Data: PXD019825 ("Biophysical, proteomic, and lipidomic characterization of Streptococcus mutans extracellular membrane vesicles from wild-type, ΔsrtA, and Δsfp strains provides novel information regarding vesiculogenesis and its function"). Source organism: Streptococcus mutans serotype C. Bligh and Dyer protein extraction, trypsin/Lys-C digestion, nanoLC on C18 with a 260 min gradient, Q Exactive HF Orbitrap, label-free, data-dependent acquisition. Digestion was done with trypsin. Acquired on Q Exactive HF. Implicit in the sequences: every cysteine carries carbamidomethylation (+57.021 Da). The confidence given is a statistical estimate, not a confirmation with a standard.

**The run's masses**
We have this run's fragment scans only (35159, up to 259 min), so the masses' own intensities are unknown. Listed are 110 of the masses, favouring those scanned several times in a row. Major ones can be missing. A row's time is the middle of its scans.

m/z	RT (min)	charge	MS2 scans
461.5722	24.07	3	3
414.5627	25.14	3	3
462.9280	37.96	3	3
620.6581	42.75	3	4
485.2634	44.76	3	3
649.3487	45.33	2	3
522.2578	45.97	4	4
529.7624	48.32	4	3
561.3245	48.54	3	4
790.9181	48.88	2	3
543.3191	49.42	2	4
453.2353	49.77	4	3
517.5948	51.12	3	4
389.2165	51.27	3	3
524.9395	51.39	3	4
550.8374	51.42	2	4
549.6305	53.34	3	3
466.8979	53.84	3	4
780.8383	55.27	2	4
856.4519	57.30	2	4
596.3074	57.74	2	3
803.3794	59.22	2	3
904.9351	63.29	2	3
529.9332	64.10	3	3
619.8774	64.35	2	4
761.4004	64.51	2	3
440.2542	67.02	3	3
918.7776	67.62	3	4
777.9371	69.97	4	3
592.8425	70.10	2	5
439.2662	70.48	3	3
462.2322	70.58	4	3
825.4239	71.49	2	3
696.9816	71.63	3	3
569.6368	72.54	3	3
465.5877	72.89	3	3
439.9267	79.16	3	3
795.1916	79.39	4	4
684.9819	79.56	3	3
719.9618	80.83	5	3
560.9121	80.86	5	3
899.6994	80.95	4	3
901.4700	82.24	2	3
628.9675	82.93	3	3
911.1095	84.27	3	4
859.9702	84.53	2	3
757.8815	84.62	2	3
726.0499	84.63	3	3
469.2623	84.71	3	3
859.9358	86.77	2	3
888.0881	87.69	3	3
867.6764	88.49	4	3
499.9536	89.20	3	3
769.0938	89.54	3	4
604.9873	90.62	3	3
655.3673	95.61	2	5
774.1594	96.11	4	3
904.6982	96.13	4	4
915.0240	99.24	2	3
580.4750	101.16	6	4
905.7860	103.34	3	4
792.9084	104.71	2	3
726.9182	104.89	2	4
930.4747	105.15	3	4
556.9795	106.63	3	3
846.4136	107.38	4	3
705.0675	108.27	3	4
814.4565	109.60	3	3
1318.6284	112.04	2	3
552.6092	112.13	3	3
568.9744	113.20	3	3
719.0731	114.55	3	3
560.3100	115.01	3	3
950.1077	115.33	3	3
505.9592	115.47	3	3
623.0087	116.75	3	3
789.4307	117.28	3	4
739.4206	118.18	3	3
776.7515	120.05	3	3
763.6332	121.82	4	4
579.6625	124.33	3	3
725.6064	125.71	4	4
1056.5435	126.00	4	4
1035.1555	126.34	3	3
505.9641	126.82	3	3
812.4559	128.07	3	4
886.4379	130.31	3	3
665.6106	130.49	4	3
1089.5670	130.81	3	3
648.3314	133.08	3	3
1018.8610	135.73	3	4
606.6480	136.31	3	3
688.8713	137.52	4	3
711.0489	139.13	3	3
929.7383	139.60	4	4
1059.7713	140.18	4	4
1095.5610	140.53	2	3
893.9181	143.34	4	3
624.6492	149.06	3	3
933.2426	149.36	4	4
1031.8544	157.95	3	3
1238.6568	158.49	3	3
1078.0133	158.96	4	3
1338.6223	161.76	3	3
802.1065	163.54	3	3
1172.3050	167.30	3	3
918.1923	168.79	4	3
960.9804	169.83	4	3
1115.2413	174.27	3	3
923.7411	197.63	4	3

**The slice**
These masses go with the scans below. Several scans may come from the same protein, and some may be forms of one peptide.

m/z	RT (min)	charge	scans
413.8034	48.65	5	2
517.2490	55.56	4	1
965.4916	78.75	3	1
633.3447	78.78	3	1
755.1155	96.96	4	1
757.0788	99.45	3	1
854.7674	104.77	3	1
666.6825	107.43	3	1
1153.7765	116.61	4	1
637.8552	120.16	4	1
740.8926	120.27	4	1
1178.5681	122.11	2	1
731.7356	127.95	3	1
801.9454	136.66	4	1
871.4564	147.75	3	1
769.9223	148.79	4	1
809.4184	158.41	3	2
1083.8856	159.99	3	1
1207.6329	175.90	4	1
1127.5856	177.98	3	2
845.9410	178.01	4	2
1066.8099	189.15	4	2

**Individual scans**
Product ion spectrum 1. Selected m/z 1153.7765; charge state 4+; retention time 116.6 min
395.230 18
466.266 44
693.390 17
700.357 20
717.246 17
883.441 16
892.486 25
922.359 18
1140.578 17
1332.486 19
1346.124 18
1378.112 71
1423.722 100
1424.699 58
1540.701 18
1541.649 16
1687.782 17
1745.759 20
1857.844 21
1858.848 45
Peaks accounted for: no assignments
Peptide call: none found

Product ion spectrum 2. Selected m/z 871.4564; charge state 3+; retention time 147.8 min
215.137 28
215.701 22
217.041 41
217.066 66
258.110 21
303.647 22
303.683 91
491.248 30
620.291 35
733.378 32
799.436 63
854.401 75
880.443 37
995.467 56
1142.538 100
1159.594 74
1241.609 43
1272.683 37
Peaks accounted for: y10 = 1142.538, b11 = 1159.594, y9 = 995.467, y11 = 1241.609, b12 = 1272.683, y8 = 880.443, y6 = 620.291, y7 = 733.378, y5 = 491.248, internal GEA = 258.110
Peptide call: VKLGLEDAGFEIVVFDFLEGEASK, probability 0.90

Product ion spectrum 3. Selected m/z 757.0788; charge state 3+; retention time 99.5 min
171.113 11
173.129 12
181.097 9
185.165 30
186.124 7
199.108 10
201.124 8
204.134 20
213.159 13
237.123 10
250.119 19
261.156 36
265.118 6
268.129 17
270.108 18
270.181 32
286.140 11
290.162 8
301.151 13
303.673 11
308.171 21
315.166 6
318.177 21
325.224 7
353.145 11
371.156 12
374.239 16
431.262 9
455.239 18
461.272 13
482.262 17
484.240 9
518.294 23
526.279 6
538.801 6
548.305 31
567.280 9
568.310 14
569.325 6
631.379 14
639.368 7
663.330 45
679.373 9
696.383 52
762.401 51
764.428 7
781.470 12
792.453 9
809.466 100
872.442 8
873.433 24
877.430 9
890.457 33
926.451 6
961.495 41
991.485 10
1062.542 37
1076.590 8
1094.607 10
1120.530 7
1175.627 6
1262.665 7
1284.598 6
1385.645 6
Peaks accounted for: b7 = 809.466, b6 = 696.383, y8 = 762.401, y7 = 663.330, y10 = 961.495, y11 = 1062.542, y3 = 261.156, y9 = 890.457, y6 = 548.305, y9-NH3 = 873.433, b3 = 308.171, y2 = 204.134, b4 = 455.239, internal PTS-H2O = 268.129, y4 = 374.239, internal TAQ = 301.151, y5 = 461.272, a7 = 781.470, internal SL-CO = 173.129, internal PTS = 286.140, b2 = 171.113, b10 = 1094.607, internal PT = 199.108, internal PT-H2O = 181.097, b3-H2O = 290.162, b10-H2O = 1076.590, internal SL = 201.124, y9-H2O = 872.442, y2-H2O = 186.124, y13 = 1262.665, y12 = 1175.627, b10-H2O(2+) = 538.801, internal HFLQ = 526.279, internal SIGG = 315.166
Peptide call: GIHFLQIPTSLTAQVDSSIGGK, probability 0.99

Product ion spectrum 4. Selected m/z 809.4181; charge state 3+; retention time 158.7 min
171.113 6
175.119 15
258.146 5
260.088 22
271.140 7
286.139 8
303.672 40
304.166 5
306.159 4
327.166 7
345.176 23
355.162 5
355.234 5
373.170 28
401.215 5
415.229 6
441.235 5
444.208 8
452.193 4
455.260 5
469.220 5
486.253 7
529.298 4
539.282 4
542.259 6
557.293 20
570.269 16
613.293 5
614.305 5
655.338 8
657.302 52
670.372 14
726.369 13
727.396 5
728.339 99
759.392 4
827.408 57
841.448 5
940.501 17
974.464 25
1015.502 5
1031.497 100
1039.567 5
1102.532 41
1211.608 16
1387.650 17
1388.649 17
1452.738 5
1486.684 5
Peaks accounted for: y9 = 1031.497, y6 = 728.339, y7 = 827.408, y5 = 657.302, y10 = 1102.532, b4 = 373.170, y8 = 974.464, a4 = 345.176, b3 = 260.088, b6 = 557.293, y13 iso1 = 1388.649, y13 = 1387.650, b11 = 940.501, y4 = 570.269, b14 = 1211.608, y1 = 175.119, b7 = 670.372, internal DGI = 286.139, internal GGGV = 271.140, b5 = 486.253, internal GI = 171.113, b4-H2O = 355.162, b10 = 841.448, b12 = 1039.567, internal VAS = 258.146, internal GFV = 304.166, y3 = 469.220, internal GIIA = 355.234, b8 = 727.396, y3-NH3 = 452.193, a6 = 529.298, y2 = 306.159, b6-H2O = 539.282
Peptide call: SDGIIALGGGVVGDLAGFVASTYMR, probability 0.99

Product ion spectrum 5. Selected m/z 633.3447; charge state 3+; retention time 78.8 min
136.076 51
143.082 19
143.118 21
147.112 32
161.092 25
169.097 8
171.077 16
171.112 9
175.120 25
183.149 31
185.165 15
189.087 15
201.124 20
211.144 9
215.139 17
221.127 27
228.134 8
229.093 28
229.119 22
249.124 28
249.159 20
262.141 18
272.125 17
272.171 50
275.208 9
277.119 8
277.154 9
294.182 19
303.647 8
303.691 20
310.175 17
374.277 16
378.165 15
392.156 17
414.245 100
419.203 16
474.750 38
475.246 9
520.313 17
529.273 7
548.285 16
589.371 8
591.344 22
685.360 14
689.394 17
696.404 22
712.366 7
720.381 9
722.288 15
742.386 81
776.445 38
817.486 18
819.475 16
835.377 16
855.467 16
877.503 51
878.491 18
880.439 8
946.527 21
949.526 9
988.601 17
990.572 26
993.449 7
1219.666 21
Peaks accounted for: y4 = 414.245, y8 = 742.386, Imm-Y = 136.076, y1 = 175.120, b8 = 946.527, b7 = 817.486, internal GVD = 272.125, y9 = 855.467, y7 = 685.360, parent(2+) = 949.526, b5 = 589.371, internal IGG = 228.134, y5 = 529.273
Peptide call: AKLYILDEPIGGVDPAAR, probability 0.85

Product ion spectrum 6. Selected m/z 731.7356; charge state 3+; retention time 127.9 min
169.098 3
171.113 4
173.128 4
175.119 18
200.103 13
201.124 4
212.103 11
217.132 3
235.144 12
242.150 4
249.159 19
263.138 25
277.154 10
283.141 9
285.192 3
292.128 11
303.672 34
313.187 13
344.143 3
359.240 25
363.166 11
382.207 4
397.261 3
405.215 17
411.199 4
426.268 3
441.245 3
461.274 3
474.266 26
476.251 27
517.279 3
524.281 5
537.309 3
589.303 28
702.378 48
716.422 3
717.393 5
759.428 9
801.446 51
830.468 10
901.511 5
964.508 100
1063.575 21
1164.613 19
Peaks accounted for: y8 = 964.508, y7 = 801.446, y6 = 702.378, b4 = 476.251, y4 = 474.266, internal VY = 263.138, y3 = 359.240, y9 = 1063.575, a2 = 249.159, y10 = 1164.613, y1 = 175.119, b3 = 405.215, internal QA = 200.103, internal QAI = 313.187, internal VY-CO = 235.144, internal YQ = 292.128, internal YQA = 363.166, b2 = 277.154, b8 = 830.468, b9 = 901.511, internal TV-CO = 173.128, internal TV = 201.124, internal LGA = 242.150, internal LG = 171.113, internal QAIL = 426.268, internal LDD = 344.143
Peptide call: IYQAILGAAQTVYVLDDALR, probability 0.99

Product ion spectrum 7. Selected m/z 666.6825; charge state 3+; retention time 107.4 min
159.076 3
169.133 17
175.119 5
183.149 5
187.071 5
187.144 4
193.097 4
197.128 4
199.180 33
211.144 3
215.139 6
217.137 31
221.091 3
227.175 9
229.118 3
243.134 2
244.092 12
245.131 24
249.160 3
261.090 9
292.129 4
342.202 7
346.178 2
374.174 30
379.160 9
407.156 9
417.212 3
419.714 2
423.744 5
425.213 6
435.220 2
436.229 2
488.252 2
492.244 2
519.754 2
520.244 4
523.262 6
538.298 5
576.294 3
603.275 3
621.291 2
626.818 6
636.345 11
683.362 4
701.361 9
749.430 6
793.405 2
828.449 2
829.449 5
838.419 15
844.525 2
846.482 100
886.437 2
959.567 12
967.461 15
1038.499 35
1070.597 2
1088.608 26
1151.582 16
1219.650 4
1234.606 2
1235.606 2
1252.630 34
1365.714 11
Peaks accounted for: y8 = 1038.499, y10 = 1252.630, a2 = 199.180, y9 = 1151.582, y6 = 838.419, y7 = 967.461, internal DAG = 244.092, y11 = 1365.714, y5 = 701.361, b2 = 227.175, internal DAGY = 407.156, b3 = 342.202, y3 = 425.213, y10(2+) = 626.818, b8-H2O = 829.449, y4 = 538.298, y1 = 175.119, internal AGY = 292.129, y11(2+) = 683.362, y9(2+) = 576.294, y8(2+) = 519.754, y13(2+) = 793.405, y6(2+) = 419.714, y10-NH3 = 1235.606, internal GYIT = 435.220, y15(2+) = 886.437
Peptide call: LLDAGYITIAEHYISYR, probability 0.99

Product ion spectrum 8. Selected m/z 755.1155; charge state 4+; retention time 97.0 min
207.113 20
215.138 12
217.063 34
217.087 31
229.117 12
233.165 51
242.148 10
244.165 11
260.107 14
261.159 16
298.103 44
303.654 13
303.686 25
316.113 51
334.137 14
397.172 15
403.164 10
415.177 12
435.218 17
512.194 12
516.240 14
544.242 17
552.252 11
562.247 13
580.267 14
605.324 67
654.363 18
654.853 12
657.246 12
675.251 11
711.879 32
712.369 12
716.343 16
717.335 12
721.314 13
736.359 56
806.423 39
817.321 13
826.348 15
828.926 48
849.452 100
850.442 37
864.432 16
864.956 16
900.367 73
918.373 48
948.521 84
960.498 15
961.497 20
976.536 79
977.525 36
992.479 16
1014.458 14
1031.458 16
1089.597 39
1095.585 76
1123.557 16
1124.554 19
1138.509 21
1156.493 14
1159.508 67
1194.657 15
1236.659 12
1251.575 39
Peaks accounted for: no assignments
Peptide call: unassigned

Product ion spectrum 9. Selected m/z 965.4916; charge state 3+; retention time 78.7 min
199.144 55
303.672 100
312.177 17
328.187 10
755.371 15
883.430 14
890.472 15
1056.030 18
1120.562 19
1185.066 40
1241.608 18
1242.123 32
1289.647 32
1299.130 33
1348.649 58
Peaks accounted for: y23(2+) = 1348.649, b2 = 199.144, y20(2+) = 1185.066, y22(2+) = 1299.130, y19(2+) = 1120.562, y21(2+) = 1241.608, y18(2+) = 1056.030, y2 = 312.177, y6 = 755.371, y7 = 883.430
Peptide call: VVVDLEEAQTERPTISMIQSQVEHR, probability 0.90

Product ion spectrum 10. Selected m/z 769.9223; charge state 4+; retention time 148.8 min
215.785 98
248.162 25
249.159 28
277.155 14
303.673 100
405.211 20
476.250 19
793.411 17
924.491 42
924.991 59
Relative to scan 6, the neutral mass is about 883.48 Da heavier. Shared peaks include that scan's b2, b3 and b4.
Peaks accounted for: y16(2+) iso1 = 924.991, y16(2+) = 924.491, a2 = 249.159, y2 = 248.162, b3 = 405.211, b4 = 476.250, b2 = 277.155
Peptide call: IYQAILGAAQTVYVLDDALRQDLAQVTK, probability 0.60

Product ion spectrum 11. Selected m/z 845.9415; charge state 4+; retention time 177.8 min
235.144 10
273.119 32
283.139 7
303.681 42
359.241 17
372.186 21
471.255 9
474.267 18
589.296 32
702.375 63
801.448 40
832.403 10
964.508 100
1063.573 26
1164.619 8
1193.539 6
Relative to scan 6, this peptide measures about 1187.55 Da heavier. Shared peaks include that scan's y3, y4, y6, y7, y8, y9 and y10.
Peaks accounted for: y8 = 964.508, y6 = 702.375, y7 = 801.448, y5 = 589.296, b3 = 273.119, y9 = 1063.573, b4 = 372.186, y4 = 474.267, y3 = 359.241, b15(2+) = 832.403, b5 = 471.255, y10 = 1164.619
Peptide call: SGQVVDFDPDKIYQAILGAAQTVYVLDDALR, probability 0.90

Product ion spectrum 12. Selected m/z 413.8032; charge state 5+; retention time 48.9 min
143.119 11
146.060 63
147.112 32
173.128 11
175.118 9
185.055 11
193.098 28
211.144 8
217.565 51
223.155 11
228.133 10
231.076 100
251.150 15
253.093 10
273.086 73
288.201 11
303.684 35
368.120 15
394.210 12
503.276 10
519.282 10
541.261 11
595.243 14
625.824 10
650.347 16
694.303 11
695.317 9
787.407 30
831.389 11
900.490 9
Peaks accounted for: y1 = 147.112, y6 = 787.407, y5 = 650.347, y6(2+) = 394.210, y8(2+) = 519.282, y4 = 503.276, y10(2+) = 625.824, y7 = 900.490
Peptide call: NGYDDHINVHLHFEQVK, probability 0.90

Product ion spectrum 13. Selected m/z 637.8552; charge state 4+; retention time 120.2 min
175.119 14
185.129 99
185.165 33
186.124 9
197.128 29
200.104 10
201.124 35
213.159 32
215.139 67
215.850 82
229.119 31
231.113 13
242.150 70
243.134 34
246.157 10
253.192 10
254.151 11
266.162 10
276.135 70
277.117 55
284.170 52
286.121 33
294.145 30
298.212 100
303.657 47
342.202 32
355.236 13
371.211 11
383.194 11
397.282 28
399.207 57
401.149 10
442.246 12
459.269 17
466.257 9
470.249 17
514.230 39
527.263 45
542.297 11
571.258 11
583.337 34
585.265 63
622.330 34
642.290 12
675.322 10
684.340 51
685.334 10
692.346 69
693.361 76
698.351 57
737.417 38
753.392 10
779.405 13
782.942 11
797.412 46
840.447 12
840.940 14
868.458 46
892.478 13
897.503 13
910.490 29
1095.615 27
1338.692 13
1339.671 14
Peaks accounted for: no assignments
Peptide call: no reliable match

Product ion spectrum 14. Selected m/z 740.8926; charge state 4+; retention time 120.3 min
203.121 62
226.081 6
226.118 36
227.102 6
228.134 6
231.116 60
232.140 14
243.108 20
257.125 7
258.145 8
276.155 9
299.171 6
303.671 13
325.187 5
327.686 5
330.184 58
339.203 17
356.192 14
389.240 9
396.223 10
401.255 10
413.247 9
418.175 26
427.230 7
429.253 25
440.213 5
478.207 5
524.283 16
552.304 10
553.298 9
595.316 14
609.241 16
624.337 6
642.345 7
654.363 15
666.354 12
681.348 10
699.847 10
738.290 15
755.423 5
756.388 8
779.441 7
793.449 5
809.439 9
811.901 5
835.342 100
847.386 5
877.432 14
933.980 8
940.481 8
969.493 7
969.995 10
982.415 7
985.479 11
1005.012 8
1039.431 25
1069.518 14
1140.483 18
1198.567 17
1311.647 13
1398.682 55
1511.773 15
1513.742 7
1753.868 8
Peaks accounted for: a2 = 203.121, b2 = 231.116, b3 = 330.184, y11 = 1398.682, internal PQ = 226.118, b4 = 429.253, internal NQ = 243.108, y9 = 1198.567, internal PQL = 339.203, internal PQLGQ = 524.283, y12 = 1511.773, b6 = 654.363, y14(2+) = 877.432, internal INQ = 356.192, y8 = 1069.518, internal PQLGQA = 595.316, y10 = 1311.647, y5 = 681.348, y6-H2O(2+) = 396.223, y16(2+) iso1 = 969.995, a4 = 401.255, y11(2+) = 699.847, y4 = 552.304, y6 = 809.439, y2 = 276.155, y3 = 389.240, y14 = 1753.868, y2-H2O = 258.145, y7 = 940.481, y17(2+) = 1005.012, y12(2+) = 756.388, y15(2+) = 933.980, internal QLGQ = 427.230, y16(2+) = 969.493, internal GQA = 257.125, internal QLG = 299.171, internal IN = 228.134, y13-NH3(2+) = 811.901, internal VPQ = 325.187
Peptide call: MVVVPQLGQAAINQISLEEMKEYLEK, probability 0.99

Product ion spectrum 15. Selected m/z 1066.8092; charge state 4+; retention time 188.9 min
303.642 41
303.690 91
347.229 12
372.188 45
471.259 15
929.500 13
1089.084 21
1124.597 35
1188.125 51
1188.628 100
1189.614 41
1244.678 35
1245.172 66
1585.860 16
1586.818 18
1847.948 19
Relative to scan 11, the neutral mass is about 883.47 Da heavier. Recurring here: that scan's b4 and b5. Shifted by that mass: scan 11's y6 to 1585.860 (y14 here).
Peaks accounted for: y22(2+) iso1 = 1188.628, y23(2+) iso1 = 1245.172, y22(2+) = 1188.125, b4 = 372.188, y23(2+) = 1244.678, y14 = 1585.860, b5 = 471.259, y3 = 347.229
Peptide call: SGQVVDFDPDKIYQAILGAAQTVYVLDDALRQDLAQVTK, probability 0.60

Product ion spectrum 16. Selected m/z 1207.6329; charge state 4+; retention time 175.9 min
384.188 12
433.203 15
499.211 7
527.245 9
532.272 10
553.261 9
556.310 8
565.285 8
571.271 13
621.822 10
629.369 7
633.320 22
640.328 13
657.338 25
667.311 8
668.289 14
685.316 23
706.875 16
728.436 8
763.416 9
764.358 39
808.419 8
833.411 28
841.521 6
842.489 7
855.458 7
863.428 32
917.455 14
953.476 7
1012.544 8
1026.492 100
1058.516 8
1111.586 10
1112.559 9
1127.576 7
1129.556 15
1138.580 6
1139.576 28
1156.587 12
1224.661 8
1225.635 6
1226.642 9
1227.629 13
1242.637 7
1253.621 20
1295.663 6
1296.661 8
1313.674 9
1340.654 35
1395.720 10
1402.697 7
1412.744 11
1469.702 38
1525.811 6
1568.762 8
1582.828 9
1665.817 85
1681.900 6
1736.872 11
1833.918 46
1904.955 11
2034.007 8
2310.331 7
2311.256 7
Peaks accounted for: no assignments
Peptide call: not identified

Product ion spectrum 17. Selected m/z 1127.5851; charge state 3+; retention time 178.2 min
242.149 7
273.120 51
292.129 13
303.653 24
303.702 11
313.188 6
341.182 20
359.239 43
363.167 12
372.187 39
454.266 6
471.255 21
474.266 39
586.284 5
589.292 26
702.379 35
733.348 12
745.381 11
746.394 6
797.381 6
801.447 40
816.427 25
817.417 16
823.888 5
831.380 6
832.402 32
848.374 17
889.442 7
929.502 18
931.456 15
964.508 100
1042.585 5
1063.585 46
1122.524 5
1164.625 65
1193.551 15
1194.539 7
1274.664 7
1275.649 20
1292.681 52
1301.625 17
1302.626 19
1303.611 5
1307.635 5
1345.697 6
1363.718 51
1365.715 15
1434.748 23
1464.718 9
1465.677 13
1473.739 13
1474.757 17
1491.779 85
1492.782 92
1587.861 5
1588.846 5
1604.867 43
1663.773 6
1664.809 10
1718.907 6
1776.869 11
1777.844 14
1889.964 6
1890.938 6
The same neutral mass as scan 11, in a different charge state and at about the same time. The peaks in common include scan 11's y3, y4, y5, y6, y7, y8, y9 and y10.
Peaks accounted for: y8 = 964.508, y14 iso1 = 1492.782, y14 = 1491.779, y10 = 1164.625, y11 = 1292.681, b3 = 273.120, y12 = 1363.718, y9 = 1063.585, y3 = 359.239, y15 = 1604.867, y7 = 801.447, b4 = 372.187, y4 = 474.266, y6 = 702.379, b15(2+) = 832.402, y5 = 589.292, y13 = 1434.748, b5 = 471.255, internal PDK = 341.182, y11-NH3 = 1275.649, b12 iso1 = 1302.626, b8 = 848.374, b12 = 1301.625, y14-NH3 = 1474.757, internal YQ = 292.129, b7 = 733.348, internal YQA = 363.167, b16 = 1776.869, y11-H2O = 1274.664, internal LGA = 242.149, internal PDKI = 454.266, b17 = 1889.964, internal QAI = 313.188, y14(2+) = 746.394, y12-H2O = 1345.697, b15 = 1663.773, b15-NH3(2+) = 823.888, b6 = 586.284
Peptide call: SGQVVDFDPDKIYQAILGAAQTVYVLDDALR, probability 0.99

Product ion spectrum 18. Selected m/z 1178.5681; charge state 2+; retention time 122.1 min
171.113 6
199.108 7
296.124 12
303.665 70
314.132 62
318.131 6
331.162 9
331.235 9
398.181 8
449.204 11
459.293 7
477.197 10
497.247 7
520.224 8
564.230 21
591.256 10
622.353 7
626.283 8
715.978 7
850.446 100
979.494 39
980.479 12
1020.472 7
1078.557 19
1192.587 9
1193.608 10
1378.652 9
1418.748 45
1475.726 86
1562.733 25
Peaks accounted for: y7 = 850.446, y12 = 1475.726, internal PTD = 314.132, y8 = 979.494, internal PTDYS = 564.230, y9 = 1078.557, internal PTD-H2O = 296.124, internal PMYQA = 591.256, internal PTDY = 477.197, y10 = 1192.587, y3 = 331.235, internal PWN = 398.181, internal PMYQ = 520.224, y4 = 459.293, internal PT = 199.108, y5 = 622.353, internal PWNV = 497.247, internal GL = 171.113
Peptide call: FGLPTDYSPWNVEPMYQALK, probability 0.90

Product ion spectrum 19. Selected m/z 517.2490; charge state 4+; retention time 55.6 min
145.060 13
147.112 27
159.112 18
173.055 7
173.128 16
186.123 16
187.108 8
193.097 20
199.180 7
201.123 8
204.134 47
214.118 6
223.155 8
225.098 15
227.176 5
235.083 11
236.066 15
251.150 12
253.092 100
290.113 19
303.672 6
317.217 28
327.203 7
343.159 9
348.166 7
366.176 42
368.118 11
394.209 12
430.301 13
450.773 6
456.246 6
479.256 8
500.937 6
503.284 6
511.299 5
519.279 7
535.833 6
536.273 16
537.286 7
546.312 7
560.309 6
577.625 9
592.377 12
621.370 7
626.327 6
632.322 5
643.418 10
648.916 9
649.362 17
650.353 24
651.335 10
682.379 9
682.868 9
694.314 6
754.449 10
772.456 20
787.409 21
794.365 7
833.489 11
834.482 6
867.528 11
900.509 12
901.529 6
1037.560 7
Against scan 12, this peptide measures about 0.99 Da heavier. Shared peaks include scan 12's y1, y4, y5, y6, y6(2+), y7 and y8(2+).
Peaks accounted for: y1 = 147.112, y5 = 650.353, y6 = 787.409, a2 = 145.060, y7 = 900.509, y6(2+) = 394.209, y14(3+) = 577.625, y11(2+) = 682.379, y8(2+) = 519.279, y8 = 1037.560, b2 = 173.055, y4 = 503.284, y9-NH3(2+) = 560.309, y12(3+) = 500.937
Peptide call: N[Deamidated]GYDDHINVHLHFEQVK, probability 0.65; else NGYDDHIN[Deamidated]VHLHFEQVK, probability 0.20

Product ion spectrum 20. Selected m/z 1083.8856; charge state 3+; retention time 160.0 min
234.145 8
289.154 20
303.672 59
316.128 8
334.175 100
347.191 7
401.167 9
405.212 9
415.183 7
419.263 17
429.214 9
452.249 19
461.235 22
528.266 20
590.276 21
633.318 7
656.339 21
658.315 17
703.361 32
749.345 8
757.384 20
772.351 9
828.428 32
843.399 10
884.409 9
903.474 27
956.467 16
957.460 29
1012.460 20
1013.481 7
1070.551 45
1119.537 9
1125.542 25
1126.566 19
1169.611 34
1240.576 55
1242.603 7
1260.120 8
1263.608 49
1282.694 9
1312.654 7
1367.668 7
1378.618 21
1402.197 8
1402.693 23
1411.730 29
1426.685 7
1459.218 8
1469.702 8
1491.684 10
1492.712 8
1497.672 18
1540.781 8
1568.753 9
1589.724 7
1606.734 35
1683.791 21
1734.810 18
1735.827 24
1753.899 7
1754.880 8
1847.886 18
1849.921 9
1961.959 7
Peaks accounted for: b3 = 334.175, y12 = 1263.608, y15 = 1606.734, y6 = 703.361, y8 = 903.474, y16 iso1 = 1735.827, y25(2+) iso1 = 1402.693, y4 = 461.235, y5 = 590.276, y13 = 1378.618, y8(2+) = 452.249, y16 = 1734.810, y10 = 1119.537, internal ELW = 429.214, internal DLDG = 401.167, y25(2+) = 1402.197, internal ADVE = 415.183, b6 = 633.318, y15-NH3 = 1589.724, y3 = 347.191
Peptide call: YGLIADVELWEILKDLDGSTDSILENAEK, probability 0.90
Apparently also in the isolation window: VSAERDPEQIDWAADGVEIVLEATGFFASK (3+), giving y2 = 234.145, y6 = 656.339, b6 = 658.315, y7 = 757.384, b8 = 884.409, y9 = 957.460, b9 = 1012.460, y10 = 1070.551, b10 = 1125.542, y11 = 1169.611, b11 = 1240.576, y12 = 1282.694, y17 = 1753.899

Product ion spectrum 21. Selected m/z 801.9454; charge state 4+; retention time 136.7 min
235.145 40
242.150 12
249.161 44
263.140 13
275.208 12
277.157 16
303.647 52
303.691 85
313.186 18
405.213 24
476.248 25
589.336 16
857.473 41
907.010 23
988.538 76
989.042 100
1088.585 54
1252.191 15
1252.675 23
Against scan 6, the neutral mass is about 1011.57 Da heavier. The peaks in common include that scan's b2, b3 and b4.
Peaks accounted for: y17(2+) iso1 = 989.042, y17(2+) = 988.538, y19(2+) = 1088.585, a2 = 249.161, y15(2+) = 857.473, internal VY-CO = 235.145, b4 = 476.248, b3 = 405.213, y16(2+) = 907.010, internal QAI = 313.186, b5 = 589.336, b2 = 277.157, y23(2+) = 1252.191, internal VY = 263.140, y2 = 275.208, internal LGA = 242.150
Peptide call: IYQAILGAAQTVYVLDDALRQDLAQVTKK, probability 0.90

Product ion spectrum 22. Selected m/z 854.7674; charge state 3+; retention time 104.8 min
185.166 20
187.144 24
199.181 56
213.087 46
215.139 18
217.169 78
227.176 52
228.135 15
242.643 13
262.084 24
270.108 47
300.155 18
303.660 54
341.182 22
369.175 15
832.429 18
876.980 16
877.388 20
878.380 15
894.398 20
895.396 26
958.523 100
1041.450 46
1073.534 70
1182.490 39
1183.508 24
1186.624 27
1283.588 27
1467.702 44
Peaks accounted for: y9 = 958.523, y10 = 1073.534, internal PDG = 270.108, y11 = 1186.624, b8 = 895.396, b2 = 262.084, b8-H2O = 877.388, internal PDGV = 369.175
Peptide call: NM[Oxidation]VGTFTQPDGVLIDPDTLNTLGK, probability 0.60

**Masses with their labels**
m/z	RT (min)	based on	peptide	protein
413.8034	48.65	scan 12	NGYDDHINVHLHFEQVK	ATP-cone domain-containing protein (A0AAX1K463)
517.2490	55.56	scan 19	N[Deamidated]GYDDHINVHLHFEQVK (uncertain)	ATP-cone domain-containing protein (A0AAX1K463)
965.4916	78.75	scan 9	VVVDLEEAQTERPTISMIQSQVEHR	ATP-cone domain-containing protein (A0AAX1K463)
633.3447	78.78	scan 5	AKLYILDEPIGGVDPAAR	-
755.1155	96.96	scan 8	unassigned	-
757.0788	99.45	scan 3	GIHFLQIPTSLTAQVDSSIGGK	aroB
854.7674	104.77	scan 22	NM[Oxidation]VGTFTQPDGVLIDPDTLNTLGK (uncertain)	aroB, if the peptide is right
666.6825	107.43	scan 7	LLDAGYITIAEHYISYR	ATP-cone domain-containing protein (A0AAX1K463)
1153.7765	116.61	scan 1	unassigned	-
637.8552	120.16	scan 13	unassigned	-
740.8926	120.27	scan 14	MVVVPQLGQAAINQISLEEMKEYLEK	aroB
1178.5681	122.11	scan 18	FGLPTDYSPWNVEPMYQALK	aroB
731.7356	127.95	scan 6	IYQAILGAAQTVYVLDDALR	ATP-cone domain-containing protein (A0AAX1K463)
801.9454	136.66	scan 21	IYQAILGAAQTVYVLDDALRQDLAQVTKK	ATP-cone domain-containing protein (A0AAX1K463)
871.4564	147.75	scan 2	VKLGLEDAGFEIVVFDFLEGEASK	aroB
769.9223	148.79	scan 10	IYQAILGAAQTVYVLDDALRQDLAQVTK (uncertain)	ATP-cone domain-containing protein (A0AAX1K463), if the peptide is right
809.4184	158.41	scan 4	SDGIIALGGGVVGDLAGFVASTYMR	aroB
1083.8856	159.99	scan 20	YGLIADVELWEILKDLDGSTDSILENAEK	aroB
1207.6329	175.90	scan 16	unassigned	-
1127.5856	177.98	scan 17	SGQVVDFDPDKIYQAILGAAQTVYVLDDALR	ATP-cone domain-containing protein (A0AAX1K463)
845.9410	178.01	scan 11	SGQVVDFDPDKIYQAILGAAQTVYVLDDALR	ATP-cone domain-containing protein (A0AAX1K463)
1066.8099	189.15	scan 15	SGQVVDFDPDKIYQAILGAAQTVYVLDDALRQDLAQVTK (uncertain)	ATP-cone domain-containing protein (A0AAX1K463), if the peptide is right

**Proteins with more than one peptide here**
- Scans 2, 3, 4, 14, 18 and 20: 6 peptides of 3-dehydroquinate synthase (aroB, Q8DUW2). These scans cover residues 53-76, 96-142, 188-216, 299-318 and 330-355 of its 355 residues. Scan 22 may belong here too.
- Scans 6, 7, 9, 11, 12, 17, 19 and 21: 6 peptides of ATP-cone domain-containing protein (IGS65_003270, A0AAX1K463). These scans cover residues 7-88 and 96-112 of its 112 residues. Scans 10 and 15 may belong here too.